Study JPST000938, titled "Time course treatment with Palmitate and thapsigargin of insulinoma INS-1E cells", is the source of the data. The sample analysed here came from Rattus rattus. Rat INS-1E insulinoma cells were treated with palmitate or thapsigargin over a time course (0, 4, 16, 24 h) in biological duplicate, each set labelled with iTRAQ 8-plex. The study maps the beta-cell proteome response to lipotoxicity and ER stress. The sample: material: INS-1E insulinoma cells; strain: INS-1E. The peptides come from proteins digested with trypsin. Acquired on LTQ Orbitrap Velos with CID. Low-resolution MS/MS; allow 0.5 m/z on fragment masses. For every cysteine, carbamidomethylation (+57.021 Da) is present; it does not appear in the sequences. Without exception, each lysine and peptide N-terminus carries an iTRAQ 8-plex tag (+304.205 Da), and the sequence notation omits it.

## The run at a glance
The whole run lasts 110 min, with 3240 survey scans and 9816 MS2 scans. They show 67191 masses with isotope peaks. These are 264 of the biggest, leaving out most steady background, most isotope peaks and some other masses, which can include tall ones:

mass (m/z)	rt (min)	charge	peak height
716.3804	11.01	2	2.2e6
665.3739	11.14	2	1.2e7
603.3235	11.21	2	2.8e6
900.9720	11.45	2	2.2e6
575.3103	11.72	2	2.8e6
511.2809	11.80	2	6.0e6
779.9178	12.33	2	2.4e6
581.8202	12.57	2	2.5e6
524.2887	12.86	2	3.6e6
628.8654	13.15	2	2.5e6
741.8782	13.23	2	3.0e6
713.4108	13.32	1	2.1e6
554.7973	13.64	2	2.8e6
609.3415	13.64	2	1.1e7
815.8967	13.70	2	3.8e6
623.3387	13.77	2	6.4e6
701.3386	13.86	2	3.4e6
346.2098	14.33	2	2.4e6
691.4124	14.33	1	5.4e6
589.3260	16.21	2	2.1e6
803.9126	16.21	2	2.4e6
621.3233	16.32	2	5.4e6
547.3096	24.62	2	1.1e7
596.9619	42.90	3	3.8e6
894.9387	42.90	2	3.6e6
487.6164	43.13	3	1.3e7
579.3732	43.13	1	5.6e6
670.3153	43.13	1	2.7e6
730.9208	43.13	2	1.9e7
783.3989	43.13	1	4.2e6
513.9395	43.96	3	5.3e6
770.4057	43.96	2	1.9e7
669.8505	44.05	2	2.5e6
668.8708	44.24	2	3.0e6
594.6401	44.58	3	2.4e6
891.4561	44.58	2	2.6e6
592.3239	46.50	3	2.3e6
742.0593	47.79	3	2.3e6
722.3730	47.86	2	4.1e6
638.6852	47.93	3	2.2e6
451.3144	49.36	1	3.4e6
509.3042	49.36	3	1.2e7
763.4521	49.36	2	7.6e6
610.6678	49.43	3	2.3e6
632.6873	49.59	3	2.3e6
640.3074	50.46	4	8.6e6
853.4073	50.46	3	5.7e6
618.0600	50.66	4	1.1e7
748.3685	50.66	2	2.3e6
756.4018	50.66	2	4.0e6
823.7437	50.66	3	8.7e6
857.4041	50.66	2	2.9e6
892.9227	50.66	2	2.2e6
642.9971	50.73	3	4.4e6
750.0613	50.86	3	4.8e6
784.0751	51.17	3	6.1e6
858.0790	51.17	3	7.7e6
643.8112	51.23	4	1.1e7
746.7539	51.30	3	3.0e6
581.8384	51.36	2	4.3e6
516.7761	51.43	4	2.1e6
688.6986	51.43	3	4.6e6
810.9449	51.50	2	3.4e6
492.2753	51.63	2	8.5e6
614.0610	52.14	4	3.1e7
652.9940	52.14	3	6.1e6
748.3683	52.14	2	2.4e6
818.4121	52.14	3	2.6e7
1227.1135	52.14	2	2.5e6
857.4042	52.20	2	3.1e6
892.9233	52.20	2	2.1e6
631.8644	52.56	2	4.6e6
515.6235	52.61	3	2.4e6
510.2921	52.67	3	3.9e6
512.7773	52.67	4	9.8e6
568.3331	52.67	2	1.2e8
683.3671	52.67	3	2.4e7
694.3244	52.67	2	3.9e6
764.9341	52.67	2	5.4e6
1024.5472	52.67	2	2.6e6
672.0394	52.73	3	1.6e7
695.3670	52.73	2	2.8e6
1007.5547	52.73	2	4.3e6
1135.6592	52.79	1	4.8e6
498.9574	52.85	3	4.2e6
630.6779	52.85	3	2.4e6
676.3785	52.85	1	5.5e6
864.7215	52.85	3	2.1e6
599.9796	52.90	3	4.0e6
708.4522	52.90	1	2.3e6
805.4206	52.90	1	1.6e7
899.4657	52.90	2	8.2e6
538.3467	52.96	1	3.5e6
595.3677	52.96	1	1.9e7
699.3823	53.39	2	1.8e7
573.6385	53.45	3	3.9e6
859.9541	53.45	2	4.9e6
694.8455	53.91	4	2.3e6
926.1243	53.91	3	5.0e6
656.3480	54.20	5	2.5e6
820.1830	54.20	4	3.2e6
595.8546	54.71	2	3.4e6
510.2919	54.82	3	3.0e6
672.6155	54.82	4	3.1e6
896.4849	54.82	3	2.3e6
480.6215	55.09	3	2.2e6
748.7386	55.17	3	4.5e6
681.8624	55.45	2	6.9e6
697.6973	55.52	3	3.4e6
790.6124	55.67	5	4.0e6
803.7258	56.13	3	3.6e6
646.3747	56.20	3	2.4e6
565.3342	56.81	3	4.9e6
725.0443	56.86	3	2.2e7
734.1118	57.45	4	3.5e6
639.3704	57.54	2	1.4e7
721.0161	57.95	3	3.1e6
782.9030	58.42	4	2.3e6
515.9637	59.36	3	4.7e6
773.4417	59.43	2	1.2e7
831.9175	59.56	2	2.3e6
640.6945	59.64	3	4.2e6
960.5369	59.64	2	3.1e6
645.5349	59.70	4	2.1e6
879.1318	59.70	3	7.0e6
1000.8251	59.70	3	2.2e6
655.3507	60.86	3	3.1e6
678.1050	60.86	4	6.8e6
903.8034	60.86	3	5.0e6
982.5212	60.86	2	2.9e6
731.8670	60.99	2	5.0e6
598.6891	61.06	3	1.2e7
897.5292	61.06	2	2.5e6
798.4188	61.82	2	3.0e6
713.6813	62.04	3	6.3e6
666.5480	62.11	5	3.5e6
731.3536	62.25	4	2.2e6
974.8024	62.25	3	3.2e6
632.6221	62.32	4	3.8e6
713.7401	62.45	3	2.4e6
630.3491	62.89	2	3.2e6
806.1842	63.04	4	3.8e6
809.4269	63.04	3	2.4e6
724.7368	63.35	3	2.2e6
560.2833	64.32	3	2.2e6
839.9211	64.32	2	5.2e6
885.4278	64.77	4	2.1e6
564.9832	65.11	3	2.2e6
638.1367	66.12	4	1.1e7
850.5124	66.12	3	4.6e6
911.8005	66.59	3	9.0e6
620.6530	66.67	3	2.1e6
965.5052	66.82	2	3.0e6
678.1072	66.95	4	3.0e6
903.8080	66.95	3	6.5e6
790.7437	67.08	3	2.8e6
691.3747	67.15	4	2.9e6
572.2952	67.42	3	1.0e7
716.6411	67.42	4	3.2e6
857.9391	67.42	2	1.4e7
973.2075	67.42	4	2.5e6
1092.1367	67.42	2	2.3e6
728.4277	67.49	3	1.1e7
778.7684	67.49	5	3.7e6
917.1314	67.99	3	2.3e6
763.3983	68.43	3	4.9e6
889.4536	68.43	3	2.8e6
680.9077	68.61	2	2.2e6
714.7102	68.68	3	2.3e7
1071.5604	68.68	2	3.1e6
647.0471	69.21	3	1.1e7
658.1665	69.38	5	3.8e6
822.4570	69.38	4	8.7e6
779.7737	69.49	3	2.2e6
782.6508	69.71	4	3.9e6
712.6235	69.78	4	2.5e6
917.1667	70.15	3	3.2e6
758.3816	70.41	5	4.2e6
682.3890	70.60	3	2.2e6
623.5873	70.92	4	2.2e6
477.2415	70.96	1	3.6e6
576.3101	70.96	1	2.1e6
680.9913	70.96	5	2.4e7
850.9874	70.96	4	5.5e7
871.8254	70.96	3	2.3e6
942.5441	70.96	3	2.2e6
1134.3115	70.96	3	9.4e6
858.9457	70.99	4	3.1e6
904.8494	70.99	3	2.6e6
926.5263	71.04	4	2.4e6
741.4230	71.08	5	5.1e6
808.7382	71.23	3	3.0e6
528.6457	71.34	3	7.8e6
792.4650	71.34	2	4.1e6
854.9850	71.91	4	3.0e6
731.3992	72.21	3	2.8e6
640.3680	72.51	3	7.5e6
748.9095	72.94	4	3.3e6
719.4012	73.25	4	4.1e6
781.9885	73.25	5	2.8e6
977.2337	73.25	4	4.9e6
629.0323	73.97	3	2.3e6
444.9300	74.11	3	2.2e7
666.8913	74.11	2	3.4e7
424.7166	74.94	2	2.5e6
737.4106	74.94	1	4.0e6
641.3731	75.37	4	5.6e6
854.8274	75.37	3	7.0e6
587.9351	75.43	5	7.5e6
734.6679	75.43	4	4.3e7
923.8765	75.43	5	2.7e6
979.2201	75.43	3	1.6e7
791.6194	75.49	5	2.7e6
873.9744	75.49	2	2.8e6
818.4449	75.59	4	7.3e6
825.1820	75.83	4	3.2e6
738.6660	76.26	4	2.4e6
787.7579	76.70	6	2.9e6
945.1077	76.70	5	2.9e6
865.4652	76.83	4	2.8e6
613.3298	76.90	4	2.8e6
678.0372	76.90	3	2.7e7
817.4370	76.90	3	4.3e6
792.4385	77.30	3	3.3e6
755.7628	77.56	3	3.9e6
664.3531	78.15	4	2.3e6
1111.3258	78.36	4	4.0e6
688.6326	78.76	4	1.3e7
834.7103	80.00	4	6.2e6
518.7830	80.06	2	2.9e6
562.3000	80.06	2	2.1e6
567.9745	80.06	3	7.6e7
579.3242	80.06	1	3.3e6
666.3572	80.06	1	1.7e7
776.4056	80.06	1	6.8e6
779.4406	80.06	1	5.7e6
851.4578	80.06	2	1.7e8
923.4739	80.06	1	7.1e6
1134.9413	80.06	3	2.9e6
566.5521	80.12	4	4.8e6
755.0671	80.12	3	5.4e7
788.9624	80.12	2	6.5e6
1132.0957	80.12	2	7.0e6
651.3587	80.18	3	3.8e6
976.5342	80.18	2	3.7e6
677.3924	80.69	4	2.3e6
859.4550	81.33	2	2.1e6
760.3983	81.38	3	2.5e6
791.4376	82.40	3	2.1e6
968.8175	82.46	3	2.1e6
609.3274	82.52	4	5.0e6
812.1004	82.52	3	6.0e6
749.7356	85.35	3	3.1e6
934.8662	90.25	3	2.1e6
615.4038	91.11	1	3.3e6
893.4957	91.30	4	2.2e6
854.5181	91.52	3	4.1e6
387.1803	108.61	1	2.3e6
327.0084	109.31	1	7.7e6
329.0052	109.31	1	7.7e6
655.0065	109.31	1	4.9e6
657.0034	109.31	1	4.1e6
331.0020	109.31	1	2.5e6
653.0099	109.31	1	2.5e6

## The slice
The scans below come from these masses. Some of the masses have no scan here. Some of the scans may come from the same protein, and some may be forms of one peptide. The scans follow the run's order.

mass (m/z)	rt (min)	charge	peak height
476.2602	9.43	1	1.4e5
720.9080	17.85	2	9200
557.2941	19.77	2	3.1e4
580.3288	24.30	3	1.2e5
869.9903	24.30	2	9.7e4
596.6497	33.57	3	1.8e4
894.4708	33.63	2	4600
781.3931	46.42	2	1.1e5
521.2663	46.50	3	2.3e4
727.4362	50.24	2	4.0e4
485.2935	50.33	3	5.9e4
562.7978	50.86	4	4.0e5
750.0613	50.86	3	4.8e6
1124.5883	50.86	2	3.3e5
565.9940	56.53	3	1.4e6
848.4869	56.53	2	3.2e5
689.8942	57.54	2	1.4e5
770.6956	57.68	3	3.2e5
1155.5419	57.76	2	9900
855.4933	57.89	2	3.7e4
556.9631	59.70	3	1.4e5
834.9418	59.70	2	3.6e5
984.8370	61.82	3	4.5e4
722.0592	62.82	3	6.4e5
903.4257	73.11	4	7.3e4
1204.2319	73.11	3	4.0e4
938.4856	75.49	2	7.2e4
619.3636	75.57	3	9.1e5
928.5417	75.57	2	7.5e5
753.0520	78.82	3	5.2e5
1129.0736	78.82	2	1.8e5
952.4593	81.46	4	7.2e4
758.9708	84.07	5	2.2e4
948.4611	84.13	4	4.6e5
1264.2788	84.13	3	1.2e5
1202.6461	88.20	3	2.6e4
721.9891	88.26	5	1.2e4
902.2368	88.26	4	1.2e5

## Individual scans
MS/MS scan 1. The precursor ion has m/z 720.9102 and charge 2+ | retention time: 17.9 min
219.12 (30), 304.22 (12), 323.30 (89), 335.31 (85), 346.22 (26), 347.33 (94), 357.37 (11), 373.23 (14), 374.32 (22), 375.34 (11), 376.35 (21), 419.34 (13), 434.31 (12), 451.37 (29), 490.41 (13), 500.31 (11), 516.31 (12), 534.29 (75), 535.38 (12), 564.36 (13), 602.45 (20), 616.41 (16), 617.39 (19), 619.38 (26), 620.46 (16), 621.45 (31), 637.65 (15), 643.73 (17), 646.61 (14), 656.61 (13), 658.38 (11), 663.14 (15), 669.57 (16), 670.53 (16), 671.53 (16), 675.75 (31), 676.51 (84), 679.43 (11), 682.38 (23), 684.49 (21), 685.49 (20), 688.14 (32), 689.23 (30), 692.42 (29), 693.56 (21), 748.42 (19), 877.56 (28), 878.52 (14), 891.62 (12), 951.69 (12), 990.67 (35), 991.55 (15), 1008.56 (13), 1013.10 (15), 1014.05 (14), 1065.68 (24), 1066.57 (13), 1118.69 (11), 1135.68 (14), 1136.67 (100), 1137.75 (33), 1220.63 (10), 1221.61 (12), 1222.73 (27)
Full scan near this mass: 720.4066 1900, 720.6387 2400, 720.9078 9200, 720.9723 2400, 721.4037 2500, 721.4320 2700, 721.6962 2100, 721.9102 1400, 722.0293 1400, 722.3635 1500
Fragment matches:
451.37  y1
564.36  y2
693.56  y3
951.69  y5
1065.68  y6
376.35  b1
490.41  b2
619.38  b3
748.42  b4
877.56  b5
990.67  b6
676.51  y3-NH3
602.45  b3-NH3
878.52  b5 13C
991.55  b6 13C
1066.57  y6 13C
Plausible peptides:
* ANEEELK: 0.98

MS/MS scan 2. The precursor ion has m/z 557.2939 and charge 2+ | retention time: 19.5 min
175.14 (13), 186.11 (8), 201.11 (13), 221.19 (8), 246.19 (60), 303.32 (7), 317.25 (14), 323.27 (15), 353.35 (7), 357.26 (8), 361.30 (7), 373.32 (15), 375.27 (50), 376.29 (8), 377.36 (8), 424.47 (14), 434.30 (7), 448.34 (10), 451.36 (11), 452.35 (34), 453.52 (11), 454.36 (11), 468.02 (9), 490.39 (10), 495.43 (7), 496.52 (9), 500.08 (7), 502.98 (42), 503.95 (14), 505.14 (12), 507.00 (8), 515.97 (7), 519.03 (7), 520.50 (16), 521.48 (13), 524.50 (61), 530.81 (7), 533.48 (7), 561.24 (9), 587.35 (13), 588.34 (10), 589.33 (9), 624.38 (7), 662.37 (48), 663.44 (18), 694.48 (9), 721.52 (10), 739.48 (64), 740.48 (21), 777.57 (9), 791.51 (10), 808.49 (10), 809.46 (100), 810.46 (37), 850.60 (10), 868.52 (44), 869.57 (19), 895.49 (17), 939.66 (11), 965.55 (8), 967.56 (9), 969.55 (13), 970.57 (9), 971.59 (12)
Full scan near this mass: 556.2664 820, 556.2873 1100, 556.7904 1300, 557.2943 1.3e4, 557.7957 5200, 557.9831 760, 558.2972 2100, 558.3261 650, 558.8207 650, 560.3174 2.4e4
Fragment matches:
175.14  y1
246.19  y2
375.27  y3
490.39  y4
561.24  y5
662.37  y6
452.35  b1
624.38  b3
739.48  b4
868.52  b5
939.66  b6
357.26  y3-H2O
721.52  b4-H2O
376.29  y3 13C
453.52  b1 13C
663.44  y6 13C
740.48  b4 13C
869.57  b5 13C
Plausible peptides:
* FTADEAR: 0.99

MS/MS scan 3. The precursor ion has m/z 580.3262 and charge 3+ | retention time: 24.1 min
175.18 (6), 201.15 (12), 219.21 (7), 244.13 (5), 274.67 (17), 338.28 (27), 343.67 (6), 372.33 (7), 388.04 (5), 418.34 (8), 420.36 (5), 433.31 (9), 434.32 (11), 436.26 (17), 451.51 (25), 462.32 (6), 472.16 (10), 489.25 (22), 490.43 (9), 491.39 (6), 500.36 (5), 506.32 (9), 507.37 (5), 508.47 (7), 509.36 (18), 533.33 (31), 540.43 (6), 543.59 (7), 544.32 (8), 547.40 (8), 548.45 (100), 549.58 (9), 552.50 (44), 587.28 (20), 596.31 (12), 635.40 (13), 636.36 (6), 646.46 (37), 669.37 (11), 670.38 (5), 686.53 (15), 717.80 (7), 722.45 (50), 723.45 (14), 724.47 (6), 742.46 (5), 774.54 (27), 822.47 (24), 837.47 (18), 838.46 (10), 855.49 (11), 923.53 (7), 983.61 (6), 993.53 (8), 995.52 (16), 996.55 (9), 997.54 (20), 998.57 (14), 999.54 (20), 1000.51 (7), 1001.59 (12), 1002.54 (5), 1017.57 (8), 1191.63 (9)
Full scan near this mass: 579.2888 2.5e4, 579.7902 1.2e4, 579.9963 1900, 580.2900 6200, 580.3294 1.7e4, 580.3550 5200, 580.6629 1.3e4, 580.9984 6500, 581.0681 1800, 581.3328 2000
Fragment matches:
548.45  y2
274.67  y2++
635.40  y3
722.45  y4
837.47  y5
547.40  y7++
434.32  b1
533.33  b2
646.46  b3
774.54  b4
1017.57  b6
509.36  b6++
552.50  b7++
1191.63  b8
596.31  b8++
433.31  y1-H2O
999.54  b6-H2O
500.36  b6-H2O++
549.58  y2 13C
636.36  y3 13C
723.45  y4 13C
838.46  y5 13C
Plausible peptides:
* EVIQQDSSPK: 0.90

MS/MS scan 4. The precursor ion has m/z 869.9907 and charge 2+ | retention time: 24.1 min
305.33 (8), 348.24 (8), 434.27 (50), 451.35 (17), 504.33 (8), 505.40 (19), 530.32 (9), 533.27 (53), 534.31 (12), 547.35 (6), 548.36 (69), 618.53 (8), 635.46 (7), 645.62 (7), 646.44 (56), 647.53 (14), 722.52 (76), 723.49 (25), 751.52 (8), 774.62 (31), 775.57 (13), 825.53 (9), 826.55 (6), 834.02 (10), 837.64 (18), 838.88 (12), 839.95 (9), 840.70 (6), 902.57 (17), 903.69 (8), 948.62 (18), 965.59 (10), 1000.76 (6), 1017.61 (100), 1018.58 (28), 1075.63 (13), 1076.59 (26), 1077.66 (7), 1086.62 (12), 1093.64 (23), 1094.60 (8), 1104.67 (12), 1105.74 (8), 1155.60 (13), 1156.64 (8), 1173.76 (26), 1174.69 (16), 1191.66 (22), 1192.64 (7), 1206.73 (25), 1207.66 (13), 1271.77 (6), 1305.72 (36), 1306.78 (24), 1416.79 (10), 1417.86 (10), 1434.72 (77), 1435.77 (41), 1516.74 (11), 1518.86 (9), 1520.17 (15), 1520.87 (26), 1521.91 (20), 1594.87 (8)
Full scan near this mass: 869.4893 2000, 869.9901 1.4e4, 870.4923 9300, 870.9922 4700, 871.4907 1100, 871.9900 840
The same neutral mass as scan 3, in a different charge state and at about the same time. Shared peaks include that scan's b4, b6, b8, y2, y3, y4, y5 and y7++.
Fragment matches:
451.35  y1
548.36  y2
635.46  y3
722.52  y4
837.64  y5
965.59  y6
1093.64  y7
547.35  y7++
1206.73  y8
1305.72  y9
434.27  b1
533.27  b2
646.44  b3
774.62  b4
902.57  b5
1017.61  b6
1104.67  b7
1191.66  b8
530.32  y2-H2O
948.62  y6-NH3
1075.63  y7-H2O
1000.76  b6-NH3
1086.62  b7-H2O
1271.77  b9-NH3
505.40  a2
618.53  a3
1076.59  y7-NH3 or a7
534.31  b2 13C
647.53  b3 13C
723.49  y4 13C
775.57  b4 13C
903.69  b5 13C
1018.58  b6 13C
1094.60  y7 13C
1105.74  b7 13C
1192.64  b8 13C
1207.66  y8 13C
1306.78  y9 13C
Plausible peptides:
* EVIQQDSSPK: 0.99

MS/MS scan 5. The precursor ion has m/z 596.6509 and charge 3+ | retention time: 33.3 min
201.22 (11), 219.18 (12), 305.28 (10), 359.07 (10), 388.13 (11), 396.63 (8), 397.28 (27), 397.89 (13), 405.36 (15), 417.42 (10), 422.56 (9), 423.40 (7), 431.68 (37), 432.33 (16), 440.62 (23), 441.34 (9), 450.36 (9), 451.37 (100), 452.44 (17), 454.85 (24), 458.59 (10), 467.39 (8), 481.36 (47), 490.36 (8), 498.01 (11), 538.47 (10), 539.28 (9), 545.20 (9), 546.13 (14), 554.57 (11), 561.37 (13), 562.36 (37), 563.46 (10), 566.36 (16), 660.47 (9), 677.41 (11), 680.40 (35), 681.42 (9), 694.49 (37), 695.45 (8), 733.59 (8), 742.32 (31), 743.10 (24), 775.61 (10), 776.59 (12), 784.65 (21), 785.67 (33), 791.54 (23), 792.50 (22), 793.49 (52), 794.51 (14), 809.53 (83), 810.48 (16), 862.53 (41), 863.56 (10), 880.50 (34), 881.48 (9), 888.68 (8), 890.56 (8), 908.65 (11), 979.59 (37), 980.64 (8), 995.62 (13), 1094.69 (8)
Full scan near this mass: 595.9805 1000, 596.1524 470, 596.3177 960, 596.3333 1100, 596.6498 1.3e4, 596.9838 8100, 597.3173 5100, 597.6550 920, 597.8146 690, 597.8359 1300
Fragment matches:
451.37  y1
694.49  y3
809.53  y4
405.36  y4++
908.65  y5
454.85  y5++
995.62  y6
566.36  b2
680.40  b3
793.49  b4
880.50  b5
979.59  b6
490.36  b6++
1094.69  b7
677.41  y3-NH3
890.56  y5-H2O
862.53  b5-H2O
481.36  b6-H2O++
660.47  b9-H2O++
452.44  y1 13C
681.42  b3 13C
695.45  y3 13C
794.51  b4 13C
810.48  y4 13C
863.56  b5-H2O 13C
881.48  b5 13C
980.64  b6 13C
Plausible peptides:
* TCNLSVDDQK: 0.99

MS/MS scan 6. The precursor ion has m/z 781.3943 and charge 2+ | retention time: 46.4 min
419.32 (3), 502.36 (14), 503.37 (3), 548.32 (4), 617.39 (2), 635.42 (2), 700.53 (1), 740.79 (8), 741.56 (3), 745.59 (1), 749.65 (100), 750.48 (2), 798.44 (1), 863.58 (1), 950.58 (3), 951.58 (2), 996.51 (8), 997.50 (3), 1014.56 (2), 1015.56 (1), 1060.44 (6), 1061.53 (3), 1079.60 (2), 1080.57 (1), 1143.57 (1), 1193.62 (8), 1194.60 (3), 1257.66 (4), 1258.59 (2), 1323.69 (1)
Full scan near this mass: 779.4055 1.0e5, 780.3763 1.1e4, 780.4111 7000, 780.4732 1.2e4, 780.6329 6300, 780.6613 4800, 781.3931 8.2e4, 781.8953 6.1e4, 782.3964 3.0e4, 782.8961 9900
Fragment matches:
502.36  y4
1014.56  y8
419.32  b1
548.32  b2
798.44  b4
1060.44  b6
996.51  y8-H2O
1257.66  b8-NH3
503.37  y4 13C
1015.56  y8 13C
1061.53  b6 13C
1258.59  b8-NH3 13C
Plausible peptides:
* NESYM[+15.9949]DTLIR: 0.99

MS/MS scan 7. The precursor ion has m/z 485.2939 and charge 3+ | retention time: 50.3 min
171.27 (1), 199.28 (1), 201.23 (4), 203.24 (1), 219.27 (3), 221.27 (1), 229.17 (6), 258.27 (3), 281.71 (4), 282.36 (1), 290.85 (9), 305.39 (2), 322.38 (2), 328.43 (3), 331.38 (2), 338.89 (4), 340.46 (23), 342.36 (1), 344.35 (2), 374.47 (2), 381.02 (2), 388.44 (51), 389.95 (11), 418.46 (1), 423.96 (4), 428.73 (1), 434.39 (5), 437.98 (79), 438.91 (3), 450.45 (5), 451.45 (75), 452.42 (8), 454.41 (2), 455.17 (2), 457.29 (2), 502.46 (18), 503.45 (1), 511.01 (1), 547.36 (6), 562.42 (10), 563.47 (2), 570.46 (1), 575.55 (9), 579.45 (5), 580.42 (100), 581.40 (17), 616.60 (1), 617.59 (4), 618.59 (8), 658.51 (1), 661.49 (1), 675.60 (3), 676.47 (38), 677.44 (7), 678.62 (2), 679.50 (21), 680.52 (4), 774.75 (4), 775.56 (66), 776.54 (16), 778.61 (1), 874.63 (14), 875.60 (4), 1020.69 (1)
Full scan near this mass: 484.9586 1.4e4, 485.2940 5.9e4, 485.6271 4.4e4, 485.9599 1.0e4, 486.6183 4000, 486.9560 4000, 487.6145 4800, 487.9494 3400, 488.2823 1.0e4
Fragment matches:
451.45  y1
580.42  y2
290.85  y2++
679.50  y3
340.46  y3++
778.61  y4
389.95  y4++
454.41  y5++
1020.69  y6
547.36  b2
676.47  b3
775.56  b4
388.44  b4++
874.63  b5
437.98  b5++
562.42  y2-H2O
381.02  y4-H2O++
452.42  y1 13C
563.47  y2-H2O 13C
581.40  y2 13C
677.44  b3 13C
680.52  y3 13C
776.54  b4 13C
875.60  b5 13C
Plausible peptides:
* ELEVVEK: 0.99

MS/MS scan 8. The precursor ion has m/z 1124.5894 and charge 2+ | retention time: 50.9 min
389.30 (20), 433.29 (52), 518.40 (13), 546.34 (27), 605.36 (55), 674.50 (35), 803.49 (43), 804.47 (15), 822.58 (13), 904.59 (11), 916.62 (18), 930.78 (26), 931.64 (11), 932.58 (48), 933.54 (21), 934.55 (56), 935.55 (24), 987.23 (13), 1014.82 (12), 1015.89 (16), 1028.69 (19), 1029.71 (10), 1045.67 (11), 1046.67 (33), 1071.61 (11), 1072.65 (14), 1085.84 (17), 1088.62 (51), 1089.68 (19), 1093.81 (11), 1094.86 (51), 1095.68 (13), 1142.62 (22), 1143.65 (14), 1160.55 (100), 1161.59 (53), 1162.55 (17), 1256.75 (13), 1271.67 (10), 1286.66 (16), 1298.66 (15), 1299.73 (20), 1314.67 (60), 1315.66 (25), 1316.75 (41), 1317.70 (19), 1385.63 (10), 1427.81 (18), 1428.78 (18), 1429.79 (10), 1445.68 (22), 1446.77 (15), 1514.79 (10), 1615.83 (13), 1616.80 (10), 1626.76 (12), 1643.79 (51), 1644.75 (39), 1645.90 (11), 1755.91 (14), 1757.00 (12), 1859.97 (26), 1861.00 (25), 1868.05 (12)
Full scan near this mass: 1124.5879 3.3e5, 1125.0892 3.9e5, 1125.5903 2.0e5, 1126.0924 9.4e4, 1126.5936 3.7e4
Fragment matches:
389.30  y3
605.36  y5
934.55  y8
1160.55  y10
1316.75  y11
1445.68  y12
433.29  b1
546.34  b2
674.50  b3
803.49  b4
932.58  b5
1088.62  b6
1314.67  b8
1427.81  b9
1514.79  b10
1643.79  b11
822.58  b11++
1859.97  b13
987.23  b14++
1142.62  y10-H2O
1298.66  y11-H2O
1299.73  y11-NH3
1071.61  b6-NH3
1626.76  b11-NH3
904.59  a5
518.40  a2 or y4
804.47  b4 13C
933.54  b5 13C
935.55  y8 13C
1089.68  b6 13C
1143.65  y10-H2O 13C
1161.59  y10 13C
1315.66  b8 13C
1317.70  y11 13C
1428.78  b9 13C
1446.77  y12 13C
1644.75  b11 13C
1861.00  b13 13C
Plausible peptides:
* QLQEERPELSESELTR: 0.99

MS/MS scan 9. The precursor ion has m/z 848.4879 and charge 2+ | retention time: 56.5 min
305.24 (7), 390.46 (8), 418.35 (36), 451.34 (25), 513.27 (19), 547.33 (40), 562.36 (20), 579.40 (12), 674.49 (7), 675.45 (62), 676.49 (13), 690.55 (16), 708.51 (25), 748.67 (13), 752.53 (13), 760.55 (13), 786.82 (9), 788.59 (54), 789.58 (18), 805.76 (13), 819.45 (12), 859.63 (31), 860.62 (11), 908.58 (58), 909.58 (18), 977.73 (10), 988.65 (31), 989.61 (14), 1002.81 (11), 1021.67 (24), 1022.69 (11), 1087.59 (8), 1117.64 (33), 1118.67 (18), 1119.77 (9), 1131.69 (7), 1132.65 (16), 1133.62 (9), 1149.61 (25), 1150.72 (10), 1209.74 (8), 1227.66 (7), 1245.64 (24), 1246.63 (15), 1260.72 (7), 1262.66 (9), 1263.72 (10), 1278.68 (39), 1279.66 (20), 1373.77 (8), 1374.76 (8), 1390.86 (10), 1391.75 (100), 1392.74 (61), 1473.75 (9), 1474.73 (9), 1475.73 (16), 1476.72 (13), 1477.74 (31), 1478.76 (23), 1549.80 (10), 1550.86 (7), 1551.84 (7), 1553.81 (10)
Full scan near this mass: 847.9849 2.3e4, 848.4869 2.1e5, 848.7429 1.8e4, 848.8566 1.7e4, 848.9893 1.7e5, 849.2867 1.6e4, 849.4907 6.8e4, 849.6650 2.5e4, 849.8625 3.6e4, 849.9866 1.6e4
Fragment matches:
451.34  y1
579.40  y2
708.51  y3
908.58  y5
1021.67  y6
1149.61  y7
1278.68  y8
418.35  b1
547.33  b2
675.45  b3
788.59  b4
859.63  b5
988.65  b6
1117.64  b7
1245.64  b8
562.36  y2-NH3
690.55  y3-H2O
1131.69  y7-H2O
1132.65  y7-NH3
1260.72  y8-H2O
1227.66  b8-H2O
390.46  a1
760.55  a4
676.49  b3 13C
789.58  b4 13C
860.62  b5 13C
909.58  y5 13C
989.61  b6 13C
1022.69  y6 13C
1118.67  b7 13C
1133.62  y7-NH3 13C
1150.72  y7 13C
1246.63  b8 13C
1279.66  y8 13C
Plausible peptides:
* LEQIAEEQK: 0.99

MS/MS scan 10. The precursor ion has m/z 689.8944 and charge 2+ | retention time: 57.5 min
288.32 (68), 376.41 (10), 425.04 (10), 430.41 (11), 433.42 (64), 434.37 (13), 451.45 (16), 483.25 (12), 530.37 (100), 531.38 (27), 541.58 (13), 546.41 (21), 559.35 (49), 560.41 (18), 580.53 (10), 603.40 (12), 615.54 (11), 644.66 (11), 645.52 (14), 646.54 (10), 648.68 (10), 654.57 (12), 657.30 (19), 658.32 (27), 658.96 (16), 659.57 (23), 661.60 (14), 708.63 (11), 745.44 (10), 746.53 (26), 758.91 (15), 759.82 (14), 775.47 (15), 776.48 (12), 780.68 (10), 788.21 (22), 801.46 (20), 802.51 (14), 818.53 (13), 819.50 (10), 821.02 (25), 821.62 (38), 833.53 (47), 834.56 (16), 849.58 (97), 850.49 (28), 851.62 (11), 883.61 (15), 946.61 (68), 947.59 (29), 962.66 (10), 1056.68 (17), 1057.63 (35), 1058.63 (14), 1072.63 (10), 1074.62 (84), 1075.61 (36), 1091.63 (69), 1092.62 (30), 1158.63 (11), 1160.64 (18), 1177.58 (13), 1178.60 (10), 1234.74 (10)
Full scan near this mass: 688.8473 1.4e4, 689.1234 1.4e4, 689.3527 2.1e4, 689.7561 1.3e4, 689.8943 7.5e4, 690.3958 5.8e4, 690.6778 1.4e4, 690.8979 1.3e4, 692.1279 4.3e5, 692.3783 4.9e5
Fragment matches:
288.32  y2
530.37  y4
645.52  y5
746.53  y6
833.53  y7
946.61  y8
433.42  b1
546.41  b2
849.58  b5
962.66  b6
1091.63  b7
615.54  b3-H2O
1074.62  b7-NH3
434.37  b1 13C
531.38  y4 13C
834.56  y7 13C
850.49  b5 13C
947.59  y8 13C
1075.61  b7-NH3 13C
1092.62  b7 13C
Plausible peptides:
* QLSTDLELR: 0.99

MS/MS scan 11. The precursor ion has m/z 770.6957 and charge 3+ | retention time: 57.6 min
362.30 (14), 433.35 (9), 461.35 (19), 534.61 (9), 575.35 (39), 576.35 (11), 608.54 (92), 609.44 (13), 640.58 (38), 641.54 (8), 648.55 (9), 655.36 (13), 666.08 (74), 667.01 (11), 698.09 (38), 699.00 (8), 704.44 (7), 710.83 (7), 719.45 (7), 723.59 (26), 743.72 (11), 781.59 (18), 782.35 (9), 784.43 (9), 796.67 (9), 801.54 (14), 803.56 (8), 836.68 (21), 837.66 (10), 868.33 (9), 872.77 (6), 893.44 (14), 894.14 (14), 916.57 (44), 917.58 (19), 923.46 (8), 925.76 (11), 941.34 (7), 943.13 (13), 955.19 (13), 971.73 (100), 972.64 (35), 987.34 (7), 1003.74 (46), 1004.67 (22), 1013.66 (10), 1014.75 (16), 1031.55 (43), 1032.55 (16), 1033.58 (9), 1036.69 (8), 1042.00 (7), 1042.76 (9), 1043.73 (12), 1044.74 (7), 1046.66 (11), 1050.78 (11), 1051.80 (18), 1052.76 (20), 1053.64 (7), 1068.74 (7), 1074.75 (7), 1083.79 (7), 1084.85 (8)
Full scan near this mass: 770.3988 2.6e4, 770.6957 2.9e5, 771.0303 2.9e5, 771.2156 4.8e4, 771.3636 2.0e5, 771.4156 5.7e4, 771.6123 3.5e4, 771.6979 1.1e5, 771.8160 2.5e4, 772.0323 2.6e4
Fragment matches:
719.45  y5
640.58  y9++
698.09  y10++
868.33  y13++
925.76  y14++
362.30  b1
461.35  b2
575.35  b3
801.54  b5
916.57  b6
1031.55  b7
796.67  b11++
1068.74  b15++
784.43  b5-NH3
433.35  a2
576.35  b3 13C
917.58  b6 13C
1032.55  b7 13C
Plausible peptides:
* GVNPEDDFQREM[+15.9949]SFYR: 0.99

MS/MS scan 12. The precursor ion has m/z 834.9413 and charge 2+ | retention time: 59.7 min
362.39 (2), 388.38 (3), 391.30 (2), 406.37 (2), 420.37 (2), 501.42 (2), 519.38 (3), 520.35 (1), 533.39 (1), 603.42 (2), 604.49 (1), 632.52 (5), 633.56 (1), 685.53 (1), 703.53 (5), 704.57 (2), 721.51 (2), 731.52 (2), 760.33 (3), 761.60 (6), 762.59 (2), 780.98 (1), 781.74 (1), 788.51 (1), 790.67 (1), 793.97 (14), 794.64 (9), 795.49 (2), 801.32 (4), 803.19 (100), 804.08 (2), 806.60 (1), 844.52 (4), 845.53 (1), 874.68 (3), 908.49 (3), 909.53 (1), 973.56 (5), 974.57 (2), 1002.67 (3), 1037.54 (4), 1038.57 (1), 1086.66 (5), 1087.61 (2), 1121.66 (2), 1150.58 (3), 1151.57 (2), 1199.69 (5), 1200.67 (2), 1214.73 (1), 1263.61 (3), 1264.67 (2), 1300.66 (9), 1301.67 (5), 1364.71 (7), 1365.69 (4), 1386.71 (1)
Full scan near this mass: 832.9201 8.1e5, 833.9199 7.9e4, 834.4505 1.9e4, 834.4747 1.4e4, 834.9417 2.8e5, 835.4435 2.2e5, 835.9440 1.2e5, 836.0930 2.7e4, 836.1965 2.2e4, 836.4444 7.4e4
Fragment matches:
391.30  y3
908.49  y7
1037.54  y8
1150.58  y9
1263.61  y10
406.37  b1
519.38  b2
632.52  b3
761.60  b4
874.68  b5
1002.67  b6
633.56  b3 13C
762.59  b4 13C
909.53  y7 13C
1038.57  y8 13C
1151.57  y9 13C
1264.67  y10 13C
Plausible peptides:
* TLLELQM[+15.9949]ESER: 0.90

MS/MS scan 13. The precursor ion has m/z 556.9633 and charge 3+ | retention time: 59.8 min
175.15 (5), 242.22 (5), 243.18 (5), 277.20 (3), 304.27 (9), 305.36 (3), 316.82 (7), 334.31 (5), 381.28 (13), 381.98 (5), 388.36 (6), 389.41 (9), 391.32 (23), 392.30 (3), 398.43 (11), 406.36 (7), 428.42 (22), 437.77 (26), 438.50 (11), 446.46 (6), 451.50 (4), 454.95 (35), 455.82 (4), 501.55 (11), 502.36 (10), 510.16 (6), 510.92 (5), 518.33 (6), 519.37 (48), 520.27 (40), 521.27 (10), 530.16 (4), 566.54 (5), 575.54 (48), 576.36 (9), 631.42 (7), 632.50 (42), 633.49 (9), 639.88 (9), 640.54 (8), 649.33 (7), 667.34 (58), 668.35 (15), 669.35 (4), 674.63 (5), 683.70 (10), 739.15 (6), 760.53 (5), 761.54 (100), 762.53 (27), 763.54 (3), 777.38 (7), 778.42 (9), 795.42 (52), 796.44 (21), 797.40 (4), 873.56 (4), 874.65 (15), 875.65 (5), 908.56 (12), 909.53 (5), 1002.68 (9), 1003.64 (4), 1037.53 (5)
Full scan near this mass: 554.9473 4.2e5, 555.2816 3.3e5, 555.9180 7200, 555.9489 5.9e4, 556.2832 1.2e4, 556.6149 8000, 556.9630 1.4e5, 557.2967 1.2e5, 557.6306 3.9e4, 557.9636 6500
Same neutral mass as scan 12, in a different charge state and at about the same time. Shared peaks include that scan's b1, b4, b5, b6, y3, y7 and y8.
Fragment matches:
175.15  y1
304.27  y2
391.32  y3
520.27  y4
667.34  y5
334.31  y5++
795.42  y6
398.43  y6++
908.56  y7
454.95  y7++
1037.53  y8
406.36  b1
761.54  b4
381.28  b4++
874.65  b5
437.77  b5++
1002.68  b6
575.54  b7++
639.88  b8++
683.70  b9++
649.33  y5-H2O
777.38  y6-H2O
778.42  y6-NH3
389.41  y6-H2O++
519.37  b2 or y8++
632.50  b3 or y10++
392.30  y3 13C
521.27  y4 13C
668.35  y5 13C
762.53  b4 13C
796.44  y6 13C
875.65  b5 13C
909.53  y7 13C
1003.64  b6 13C
Plausible peptides:
* TLLELQM[+15.9949]ESER: 0.99

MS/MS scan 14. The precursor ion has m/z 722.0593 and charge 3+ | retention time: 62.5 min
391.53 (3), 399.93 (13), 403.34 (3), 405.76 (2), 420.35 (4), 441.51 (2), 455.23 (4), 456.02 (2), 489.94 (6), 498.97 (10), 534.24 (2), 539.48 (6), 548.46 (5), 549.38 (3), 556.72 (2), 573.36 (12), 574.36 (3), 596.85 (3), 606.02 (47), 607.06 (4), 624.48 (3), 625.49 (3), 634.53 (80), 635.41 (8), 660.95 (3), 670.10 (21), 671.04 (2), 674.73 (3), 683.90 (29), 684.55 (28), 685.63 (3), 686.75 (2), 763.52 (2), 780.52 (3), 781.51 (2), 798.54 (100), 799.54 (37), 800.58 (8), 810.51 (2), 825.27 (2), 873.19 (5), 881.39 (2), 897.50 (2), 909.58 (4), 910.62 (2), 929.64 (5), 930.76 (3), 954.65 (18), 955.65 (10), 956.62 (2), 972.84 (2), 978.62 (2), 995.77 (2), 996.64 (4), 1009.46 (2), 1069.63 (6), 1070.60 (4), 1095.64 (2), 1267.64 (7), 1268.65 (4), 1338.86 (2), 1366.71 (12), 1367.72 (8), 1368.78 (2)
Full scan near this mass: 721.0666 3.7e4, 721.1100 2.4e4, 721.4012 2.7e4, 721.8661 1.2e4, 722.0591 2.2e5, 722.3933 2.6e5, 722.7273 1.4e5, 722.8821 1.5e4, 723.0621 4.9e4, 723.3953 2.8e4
Fragment matches:
403.34  y3
573.36  y5
798.54  y7
399.93  y7++
897.50  y8
954.65  y9
1069.63  y10
420.35  b1
810.51  b4
405.76  b4++
909.58  b5
996.64  b6
498.97  b6++
1095.64  b7
606.02  b8++
1267.64  b9
634.53  b9++
1366.71  b10
683.90  b10++
995.77  b16++
780.52  y7-H2O
978.62  b6-H2O
574.36  y5 13C
799.54  y7 13C
910.62  b5 13C
955.65  y9 13C
1070.60  y10 13C
1268.65  b9 13C
1367.72  b10 13C
Plausible peptides:
* DRAYVSVDGVPQGILDR: 0.99

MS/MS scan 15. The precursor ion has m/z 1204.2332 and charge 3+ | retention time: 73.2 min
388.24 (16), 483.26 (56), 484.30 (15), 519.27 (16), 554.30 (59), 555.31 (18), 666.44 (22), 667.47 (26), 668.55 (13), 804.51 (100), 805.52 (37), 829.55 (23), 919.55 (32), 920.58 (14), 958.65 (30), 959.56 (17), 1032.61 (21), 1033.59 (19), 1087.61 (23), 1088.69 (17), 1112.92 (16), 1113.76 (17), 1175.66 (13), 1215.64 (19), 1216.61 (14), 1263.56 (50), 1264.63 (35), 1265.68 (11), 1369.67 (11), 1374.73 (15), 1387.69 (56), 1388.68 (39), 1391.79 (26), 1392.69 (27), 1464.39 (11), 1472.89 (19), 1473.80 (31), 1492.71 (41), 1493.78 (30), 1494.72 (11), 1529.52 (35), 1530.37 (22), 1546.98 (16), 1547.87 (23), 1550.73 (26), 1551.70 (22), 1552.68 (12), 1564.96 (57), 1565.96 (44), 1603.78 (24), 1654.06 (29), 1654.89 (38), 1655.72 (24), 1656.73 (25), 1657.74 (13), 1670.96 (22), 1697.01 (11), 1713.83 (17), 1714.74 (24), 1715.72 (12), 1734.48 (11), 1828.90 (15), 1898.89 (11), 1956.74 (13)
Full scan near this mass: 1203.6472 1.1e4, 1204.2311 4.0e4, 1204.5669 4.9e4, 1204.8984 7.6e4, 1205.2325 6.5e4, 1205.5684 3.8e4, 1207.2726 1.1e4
Fragment matches:
483.26  y4
554.30  y5
667.47  y6
804.51  y7
919.55  y8
1032.61  y9
1263.56  y11
1492.71  y13
1112.92  y18++
1546.98  y25++
519.27  b2
666.44  b3
829.55  b4
958.65  b5
1087.61  b6
1215.64  b7
1387.69  b9
1550.73  b10
1713.83  b11
1472.89  b21++
1529.52  b22++
1564.96  b23++
1175.66  y10-NH3
1374.73  y12-NH3
1369.67  b9-H2O
1391.79  y12 or y23++
484.30  y4 13C
555.31  y5 13C
668.55  y6 13C
805.52  y7 13C
920.58  y8 13C
959.56  b5 13C
1088.69  b6 13C
1216.61  b7 13C
1264.63  y11 13C
1388.68  b9 13C
1493.78  y13 13C
1551.70  b10 13C
Plausible peptides:
* TIFYEEQGDYYNQYTQACLDHLAPNPR: 0.99

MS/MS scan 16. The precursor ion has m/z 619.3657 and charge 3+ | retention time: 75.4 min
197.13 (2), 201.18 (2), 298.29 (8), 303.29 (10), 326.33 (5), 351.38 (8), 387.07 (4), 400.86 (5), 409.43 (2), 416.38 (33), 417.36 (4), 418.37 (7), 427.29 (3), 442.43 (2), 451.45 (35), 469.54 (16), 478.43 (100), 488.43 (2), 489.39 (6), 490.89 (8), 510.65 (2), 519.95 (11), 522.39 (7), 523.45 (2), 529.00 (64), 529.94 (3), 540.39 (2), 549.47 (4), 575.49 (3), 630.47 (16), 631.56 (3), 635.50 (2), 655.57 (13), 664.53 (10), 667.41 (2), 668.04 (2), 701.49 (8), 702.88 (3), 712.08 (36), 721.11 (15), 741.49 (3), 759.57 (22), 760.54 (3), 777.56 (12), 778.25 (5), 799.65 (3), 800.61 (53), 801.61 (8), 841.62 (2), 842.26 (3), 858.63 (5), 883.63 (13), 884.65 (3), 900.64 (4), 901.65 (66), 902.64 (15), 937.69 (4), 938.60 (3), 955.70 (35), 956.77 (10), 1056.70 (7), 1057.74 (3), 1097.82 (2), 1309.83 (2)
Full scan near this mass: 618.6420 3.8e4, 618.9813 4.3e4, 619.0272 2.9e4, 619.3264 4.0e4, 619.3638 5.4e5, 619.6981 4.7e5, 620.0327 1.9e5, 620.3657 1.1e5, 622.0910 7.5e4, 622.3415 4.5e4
Fragment matches:
303.29  y2
416.38  y3
630.47  y5
759.57  y6
858.63  y7
955.70  y8
478.43  y8++
1056.70  y9
529.00  y9++
418.37  b1
489.39  b2
701.49  b4
800.61  b5
901.65  b6
451.45  b6++
1097.82  b8
549.47  b8++
664.53  b10++
721.11  b11++
777.56  b12++
741.49  y6-H2O
937.69  y8-H2O
469.54  y8-H2O++
519.95  y9-H2O++
883.63  b6-H2O
490.89  b7-H2O++
540.39  b8-H2O++
1309.83  b10-H2O
655.57  b10-H2O++
712.08  b11-H2O++
417.36  y3 13C
631.56  y5 13C
760.54  y6 13C
801.61  b5 13C
884.65  b6-H2O 13C
902.64  b6 13C
956.77  y8 13C
1057.74  y9 13C
Plausible peptides:
* LADPVTPVETILQR: 0.99

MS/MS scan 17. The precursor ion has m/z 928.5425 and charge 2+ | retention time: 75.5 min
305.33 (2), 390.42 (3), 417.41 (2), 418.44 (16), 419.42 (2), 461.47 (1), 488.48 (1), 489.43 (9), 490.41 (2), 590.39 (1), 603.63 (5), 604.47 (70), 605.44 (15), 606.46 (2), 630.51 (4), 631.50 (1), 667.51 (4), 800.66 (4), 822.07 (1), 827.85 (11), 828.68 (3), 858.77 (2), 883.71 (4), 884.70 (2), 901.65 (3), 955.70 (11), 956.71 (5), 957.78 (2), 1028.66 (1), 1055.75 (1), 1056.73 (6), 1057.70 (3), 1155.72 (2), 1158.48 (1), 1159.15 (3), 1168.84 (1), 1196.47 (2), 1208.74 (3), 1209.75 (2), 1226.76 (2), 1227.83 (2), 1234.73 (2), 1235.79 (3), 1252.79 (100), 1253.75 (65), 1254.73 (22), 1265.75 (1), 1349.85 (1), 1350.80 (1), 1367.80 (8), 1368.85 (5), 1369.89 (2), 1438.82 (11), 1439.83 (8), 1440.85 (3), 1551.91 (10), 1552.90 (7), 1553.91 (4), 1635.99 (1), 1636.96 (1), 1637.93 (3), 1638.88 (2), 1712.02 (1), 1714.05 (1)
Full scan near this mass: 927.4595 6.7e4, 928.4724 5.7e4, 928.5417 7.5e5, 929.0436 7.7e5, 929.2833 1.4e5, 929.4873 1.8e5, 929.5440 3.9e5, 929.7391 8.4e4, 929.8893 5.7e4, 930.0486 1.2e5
The same neutral mass as scan 16, in a different charge state and at about the same time. Shared peaks include that scan's b1, b2, b5, b6, y5, y8 and y9.
Fragment matches:
630.51  y5
955.70  y8
1056.73  y9
1252.79  y11
1367.80  y12
1438.82  y13
418.44  b1
489.43  b2
604.47  b3
800.66  b5
901.65  b6
1226.76  b9
1235.79  y11-NH3
883.71  b6-H2O
1208.74  b9-H2O
390.42  a1
461.47  a2
419.42  b1 13C
490.41  b2 13C
605.44  b3 13C
631.50  y5 13C
884.70  b6-H2O 13C
956.71  y8 13C
1057.70  y9 13C
1209.75  b9-H2O 13C
1227.83  b9 13C
1253.75  y11 13C
1368.85  y12 13C
1439.83  y13 13C
Plausible peptides:
* LADPVTPVETILQR: 0.99

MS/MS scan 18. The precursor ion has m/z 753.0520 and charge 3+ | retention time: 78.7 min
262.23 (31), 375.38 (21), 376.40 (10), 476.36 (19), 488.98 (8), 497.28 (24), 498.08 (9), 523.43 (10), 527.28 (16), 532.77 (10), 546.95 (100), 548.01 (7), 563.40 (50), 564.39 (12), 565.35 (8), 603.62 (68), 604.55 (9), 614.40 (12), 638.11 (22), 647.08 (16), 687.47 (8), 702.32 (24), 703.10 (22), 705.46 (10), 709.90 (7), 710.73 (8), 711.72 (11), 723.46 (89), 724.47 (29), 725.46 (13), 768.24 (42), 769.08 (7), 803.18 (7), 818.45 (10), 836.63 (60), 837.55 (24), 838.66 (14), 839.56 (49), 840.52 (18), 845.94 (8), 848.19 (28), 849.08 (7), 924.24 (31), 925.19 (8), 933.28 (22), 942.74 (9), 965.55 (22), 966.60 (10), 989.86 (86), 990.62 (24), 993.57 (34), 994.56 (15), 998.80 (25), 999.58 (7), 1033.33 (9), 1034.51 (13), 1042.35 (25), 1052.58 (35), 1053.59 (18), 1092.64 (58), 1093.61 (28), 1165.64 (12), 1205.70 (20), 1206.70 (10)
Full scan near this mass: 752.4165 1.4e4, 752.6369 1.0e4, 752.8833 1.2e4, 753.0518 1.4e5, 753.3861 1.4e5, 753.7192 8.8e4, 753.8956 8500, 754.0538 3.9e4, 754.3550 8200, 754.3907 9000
Fragment matches:
262.23  y2
375.38  y3
476.36  y4
563.40  y5
723.46  y6
836.63  y7
965.55  y8
1052.58  y9
1165.64  y10
709.90  y13++
523.43  b2
839.56  b5
993.57  b7
1092.64  b8
546.95  b8++
1205.70  b9
603.62  b9++
647.08  b10++
711.72  b11++
768.24  b12++
848.19  b13++
998.80  b16++
1042.35  b17++
818.45  y7-H2O
638.11  b10-H2O++
989.86  b16-H2O++
1033.33  b17-H2O++
564.39  y5 13C
724.47  y6 13C
837.55  y7 13C
840.52  b5 13C
966.60  y8 13C
994.56  b7 13C
1053.59  y9 13C
1093.61  b8 13C
1206.70  b9 13C
Plausible peptides:
* AFSDNPGVLSELCSTLSR: 0.99

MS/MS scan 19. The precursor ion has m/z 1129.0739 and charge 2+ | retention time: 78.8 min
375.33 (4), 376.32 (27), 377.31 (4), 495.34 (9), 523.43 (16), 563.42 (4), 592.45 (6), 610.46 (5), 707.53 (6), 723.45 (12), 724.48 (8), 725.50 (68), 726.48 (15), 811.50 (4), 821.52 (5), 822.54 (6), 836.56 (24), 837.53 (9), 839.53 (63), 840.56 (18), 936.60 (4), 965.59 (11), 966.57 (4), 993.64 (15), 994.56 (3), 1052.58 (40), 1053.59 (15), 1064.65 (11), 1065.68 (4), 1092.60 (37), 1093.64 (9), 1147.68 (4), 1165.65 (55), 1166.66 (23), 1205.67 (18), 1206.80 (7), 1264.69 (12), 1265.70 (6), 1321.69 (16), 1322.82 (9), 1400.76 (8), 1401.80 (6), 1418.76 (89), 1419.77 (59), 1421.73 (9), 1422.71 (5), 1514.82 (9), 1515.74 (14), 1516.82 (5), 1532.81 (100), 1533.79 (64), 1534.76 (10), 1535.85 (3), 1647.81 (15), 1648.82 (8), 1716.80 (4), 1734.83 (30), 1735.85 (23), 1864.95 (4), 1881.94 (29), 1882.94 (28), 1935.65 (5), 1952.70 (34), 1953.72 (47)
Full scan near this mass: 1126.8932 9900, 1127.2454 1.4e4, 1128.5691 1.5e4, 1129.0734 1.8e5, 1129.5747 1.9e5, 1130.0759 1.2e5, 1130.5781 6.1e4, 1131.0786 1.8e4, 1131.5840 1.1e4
Same neutral mass as scan 18, in a different charge state and at about the same time. The peaks in common include that scan's b8, b9, y3, y5, y6, y7, y9 and y10.
Fragment matches:
375.33  y3
563.42  y5
723.45  y6
836.56  y7
1052.58  y9
1165.65  y10
1264.69  y11
1321.69  y12
1418.76  y13
1532.81  y14
1647.81  y15
1734.83  y16
1881.94  y17
376.32  b1
523.43  b2
610.46  b3
725.50  b4
839.53  b5
936.60  b6
993.64  b7
1092.60  b8
1205.67  b9
1421.73  b11
1147.68  y10-H2O
1400.76  y13-H2O
1514.82  y14-H2O
1515.74  y14-NH3
1716.80  y16-H2O
592.45  b3-H2O
707.53  b4-H2O
821.52  b5-H2O
822.54  b5-NH3
495.34  a2
811.50  a5
1064.65  a8
965.59  y8 or a7
377.31  b1 13C
726.48  b4 13C
837.53  y7 13C
840.56  b5 13C
994.56  b7 13C
1053.59  y9 13C
1093.64  b8 13C
1166.66  y10 13C
1206.80  b9 13C
1265.70  y11 13C
1322.82  y12 13C
1419.77  y13 13C
1422.71  b11 13C
1533.79  y14 13C
1648.82  y15 13C
1735.85  y16 13C
Plausible peptides:
* AFSDNPGVLSELCSTLSR: 0.99

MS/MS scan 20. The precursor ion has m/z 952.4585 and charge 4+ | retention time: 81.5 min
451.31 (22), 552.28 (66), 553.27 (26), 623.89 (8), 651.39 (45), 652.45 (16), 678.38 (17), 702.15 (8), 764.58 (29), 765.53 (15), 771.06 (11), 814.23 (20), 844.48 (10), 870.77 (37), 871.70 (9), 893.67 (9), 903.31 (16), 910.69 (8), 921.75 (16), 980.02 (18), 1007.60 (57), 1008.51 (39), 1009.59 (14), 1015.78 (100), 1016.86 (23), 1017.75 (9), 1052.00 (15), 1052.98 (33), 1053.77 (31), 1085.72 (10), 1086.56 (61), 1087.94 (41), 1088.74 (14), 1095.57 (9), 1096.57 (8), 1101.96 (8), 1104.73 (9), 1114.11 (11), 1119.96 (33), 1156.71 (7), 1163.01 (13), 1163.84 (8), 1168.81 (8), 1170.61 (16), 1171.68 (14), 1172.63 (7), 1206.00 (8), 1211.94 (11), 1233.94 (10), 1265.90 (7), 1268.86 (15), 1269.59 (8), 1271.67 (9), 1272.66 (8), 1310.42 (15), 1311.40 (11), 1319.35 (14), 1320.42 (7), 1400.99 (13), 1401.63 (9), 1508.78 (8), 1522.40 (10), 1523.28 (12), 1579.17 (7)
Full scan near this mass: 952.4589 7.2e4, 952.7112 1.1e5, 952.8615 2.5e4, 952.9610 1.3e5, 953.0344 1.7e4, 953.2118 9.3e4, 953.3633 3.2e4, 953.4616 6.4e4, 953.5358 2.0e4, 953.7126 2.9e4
Fragment matches:
451.31  y3
552.28  y4
651.39  y5
764.58  y6
893.67  y7
1007.60  y8
1170.61  y9
1271.67  y10
1114.11  y25+++
1104.73  b4
1095.57  b13++
1268.86  b16++
1319.35  b17++
1400.99  b18++
1522.40  b20++
1579.17  b21++
1310.42  b17-H2O++
1086.56  b13-H2O++ or b4-H2O
553.27  y4 13C
652.45  y5 13C
765.53  y6 13C
1008.51  y8 13C
1171.68  y9 13C
1272.66  y10 13C
Plausible peptides:
* M[+31.9898]M[+15.9949]KGEFYVIEYAACDATYNEIVTFER: 0.70

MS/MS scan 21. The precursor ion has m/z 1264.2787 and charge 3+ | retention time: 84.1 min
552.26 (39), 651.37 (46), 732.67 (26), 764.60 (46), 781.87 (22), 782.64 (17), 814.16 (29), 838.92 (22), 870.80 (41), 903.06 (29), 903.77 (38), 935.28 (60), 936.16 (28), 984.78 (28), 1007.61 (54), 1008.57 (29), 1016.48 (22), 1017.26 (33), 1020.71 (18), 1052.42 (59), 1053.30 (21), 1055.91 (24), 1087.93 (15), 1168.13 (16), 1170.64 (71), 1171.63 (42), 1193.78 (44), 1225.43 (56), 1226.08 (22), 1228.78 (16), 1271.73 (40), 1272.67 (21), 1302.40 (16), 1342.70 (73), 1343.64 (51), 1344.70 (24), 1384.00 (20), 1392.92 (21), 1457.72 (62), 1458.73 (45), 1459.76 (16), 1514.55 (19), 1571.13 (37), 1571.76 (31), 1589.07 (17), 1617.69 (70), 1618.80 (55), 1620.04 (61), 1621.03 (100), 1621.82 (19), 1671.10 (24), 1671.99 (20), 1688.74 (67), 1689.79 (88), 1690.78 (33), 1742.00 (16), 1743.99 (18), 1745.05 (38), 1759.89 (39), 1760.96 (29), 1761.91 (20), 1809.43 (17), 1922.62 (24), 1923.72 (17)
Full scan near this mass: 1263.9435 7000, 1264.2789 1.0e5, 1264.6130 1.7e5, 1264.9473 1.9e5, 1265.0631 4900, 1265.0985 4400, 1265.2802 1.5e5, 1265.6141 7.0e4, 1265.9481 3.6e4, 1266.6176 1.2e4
Fragment matches:
552.26  y4
651.37  y5
1007.61  y8
1170.64  y9
1271.73  y10
1342.70  y11
1457.72  y12
1617.69  y13
1688.74  y14
1759.89  y15
814.16  b8++
870.80  b9++
935.28  b10++
1016.48  b11++
1052.42  b12++
1087.93  b13++
1225.43  b15++
1392.92  b18++
1514.55  b20++
1571.13  b21++
1671.10  b23++
1302.40  b17-H2O++
764.60  y6 or b7++
1008.57  y8 13C
1171.63  y9 13C
1272.67  y10 13C
1343.64  y11 13C
1458.73  y12 13C
1618.80  y13 13C
1760.96  y15 13C
Plausible peptides:
* M[+15.9949]M[+15.9949]KGEFYVIEYAACDATYNEIVTFER: 0.99

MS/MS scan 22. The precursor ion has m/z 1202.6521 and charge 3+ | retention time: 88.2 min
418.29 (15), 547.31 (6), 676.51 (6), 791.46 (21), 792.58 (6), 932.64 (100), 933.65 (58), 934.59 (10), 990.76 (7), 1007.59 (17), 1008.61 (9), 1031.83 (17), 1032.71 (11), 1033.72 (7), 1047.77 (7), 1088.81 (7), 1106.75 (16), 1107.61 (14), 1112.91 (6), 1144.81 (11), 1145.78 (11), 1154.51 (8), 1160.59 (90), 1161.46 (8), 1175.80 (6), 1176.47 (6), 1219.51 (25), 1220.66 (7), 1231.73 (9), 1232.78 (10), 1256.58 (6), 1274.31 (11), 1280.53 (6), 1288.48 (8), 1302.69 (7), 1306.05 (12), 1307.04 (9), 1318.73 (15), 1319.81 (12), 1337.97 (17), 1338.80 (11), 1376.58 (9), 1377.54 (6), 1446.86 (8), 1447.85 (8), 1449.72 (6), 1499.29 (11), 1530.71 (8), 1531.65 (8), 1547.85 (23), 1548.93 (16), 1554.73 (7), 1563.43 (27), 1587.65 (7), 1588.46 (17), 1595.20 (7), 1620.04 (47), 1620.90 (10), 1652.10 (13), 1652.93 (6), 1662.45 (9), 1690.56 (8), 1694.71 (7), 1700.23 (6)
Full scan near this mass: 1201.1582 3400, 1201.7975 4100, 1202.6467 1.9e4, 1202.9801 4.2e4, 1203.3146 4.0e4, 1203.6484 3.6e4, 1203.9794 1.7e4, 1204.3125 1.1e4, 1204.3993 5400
Fragment matches:
932.64  y8
1031.83  y9
1318.73  y12
1446.86  y13
1547.85  y14
990.76  y15++
1595.20  y25++
418.29  b1
547.31  b2
676.51  b3
791.46  b4
1007.59  b6
1106.75  b7
1219.51  b8
1288.48  b17++
1337.97  b18++
1144.81  y10 or b14++
1231.73  y11 or b16++
792.58  b4 13C
933.65  y8 13C
1008.61  b6 13C
1032.71  y9 13C
1107.61  b7 13C
1220.66  b8 13C
1319.81  y12 13C
1447.85  y13 13C
1548.93  y14 13C
Plausible peptides:
* IEEDSEVLM[+15.9949]M[+15.9949]IKTQSSLVPALTEFVR: 0.90

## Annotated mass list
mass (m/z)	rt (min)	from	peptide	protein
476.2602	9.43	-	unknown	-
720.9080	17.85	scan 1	ANEEELK	Psmd6
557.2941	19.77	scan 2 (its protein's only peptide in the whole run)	FTADEAR	Prpf8 (rests on one peptide)
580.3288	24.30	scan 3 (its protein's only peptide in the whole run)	EVIQQDSSPK	Pclo (rests on one peptide)
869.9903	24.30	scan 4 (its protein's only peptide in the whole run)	EVIQQDSSPK	Pclo (rests on one peptide)
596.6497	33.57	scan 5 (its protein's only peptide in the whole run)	TCNLSVDDQK	Ints6l (rests on one peptide)
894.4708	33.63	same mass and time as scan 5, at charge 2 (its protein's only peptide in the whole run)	TCNLSVDDQK	Ints6l (rests on one peptide)
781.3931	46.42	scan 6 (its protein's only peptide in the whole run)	NESYM[+15.9949]DTLIR	Gucy2c (rests on one peptide)
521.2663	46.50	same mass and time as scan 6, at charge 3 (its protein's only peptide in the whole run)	NESYM[+15.9949]DTLIR	Gucy2c (rests on one peptide)
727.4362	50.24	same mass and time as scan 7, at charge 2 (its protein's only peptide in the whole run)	ELEVVEK	Mtcl2 (rests on one peptide)
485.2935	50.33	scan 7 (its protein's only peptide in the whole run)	ELEVVEK	Mtcl2 (rests on one peptide)
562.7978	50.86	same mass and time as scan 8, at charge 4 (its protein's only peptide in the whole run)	QLQEERPELSESELTR	Ubtf (rests on one peptide)
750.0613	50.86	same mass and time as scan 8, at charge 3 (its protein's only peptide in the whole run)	QLQEERPELSESELTR	Ubtf (rests on one peptide)
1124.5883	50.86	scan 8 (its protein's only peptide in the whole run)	QLQEERPELSESELTR	Ubtf (rests on one peptide)
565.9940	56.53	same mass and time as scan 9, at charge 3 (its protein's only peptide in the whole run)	LEQIAEEQK	Raly (rests on one peptide)
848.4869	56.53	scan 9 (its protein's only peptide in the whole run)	LEQIAEEQK	Raly (rests on one peptide)
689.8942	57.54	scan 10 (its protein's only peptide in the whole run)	QLSTDLELR	Eea1 (rests on one peptide)
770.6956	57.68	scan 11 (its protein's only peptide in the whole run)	GVNPEDDFQREM[+15.9949]SFYR	Ebna1bp2 (rests on one peptide)
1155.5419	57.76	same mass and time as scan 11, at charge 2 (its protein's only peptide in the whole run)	GVNPEDDFQREM[+15.9949]SFYR	Ebna1bp2 (rests on one peptide)
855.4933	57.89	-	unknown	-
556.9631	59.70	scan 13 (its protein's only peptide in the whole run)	TLLELQM[+15.9949]ESER	Gigyf1 (rests on one peptide)
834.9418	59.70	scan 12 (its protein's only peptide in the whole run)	TLLELQM[+15.9949]ESER	Gigyf1 (rests on one peptide)
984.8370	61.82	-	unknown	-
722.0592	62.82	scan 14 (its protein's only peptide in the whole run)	DRAYVSVDGVPQGILDR	Glb1 (rests on one peptide)
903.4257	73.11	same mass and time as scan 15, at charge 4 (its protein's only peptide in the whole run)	TIFYEEQGDYYNQYTQACLDHLAPNPR	Iqgap3 (rests on one peptide)
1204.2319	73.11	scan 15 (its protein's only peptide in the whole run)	TIFYEEQGDYYNQYTQACLDHLAPNPR	Iqgap3 (rests on one peptide)
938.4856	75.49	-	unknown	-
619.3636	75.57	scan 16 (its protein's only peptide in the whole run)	LADPVTPVETILQR	Gnl3l (rests on one peptide)
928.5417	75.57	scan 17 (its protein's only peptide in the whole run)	LADPVTPVETILQR	Gnl3l (rests on one peptide)
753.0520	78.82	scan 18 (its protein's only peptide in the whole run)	AFSDNPGVLSELCSTLSR	Armc6 (rests on one peptide)
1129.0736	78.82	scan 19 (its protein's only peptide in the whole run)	AFSDNPGVLSELCSTLSR	Armc6 (rests on one peptide)
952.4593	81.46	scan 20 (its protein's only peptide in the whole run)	M[+31.9898]M[+15.9949]KGEFYVIEYAACDATYNEIVTFER (uncertain)	Fxr1, if the peptide is right (rests on one peptide)
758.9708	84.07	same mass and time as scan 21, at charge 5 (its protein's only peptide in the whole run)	M[+15.9949]M[+15.9949]KGEFYVIEYAACDATYNEIVTFER	Fxr1 (rests on one peptide)
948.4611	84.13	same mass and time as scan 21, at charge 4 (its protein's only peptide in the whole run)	M[+15.9949]M[+15.9949]KGEFYVIEYAACDATYNEIVTFER	Fxr1 (rests on one peptide)
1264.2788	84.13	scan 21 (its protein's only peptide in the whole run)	M[+15.9949]M[+15.9949]KGEFYVIEYAACDATYNEIVTFER	Fxr1 (rests on one peptide)
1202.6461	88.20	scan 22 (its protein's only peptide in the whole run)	IEEDSEVLM[+15.9949]M[+15.9949]IKTQSSLVPALTEFVR	Cuta (rests on one peptide)
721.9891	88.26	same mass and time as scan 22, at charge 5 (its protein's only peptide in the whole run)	IEEDSEVLM[+15.9949]M[+15.9949]IKTQSSLVPALTEFVR	Cuta (rests on one peptide)
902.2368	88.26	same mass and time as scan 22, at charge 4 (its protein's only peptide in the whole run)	IEEDSEVLM[+15.9949]M[+15.9949]IKTQSSLVPALTEFVR	Cuta (rests on one peptide)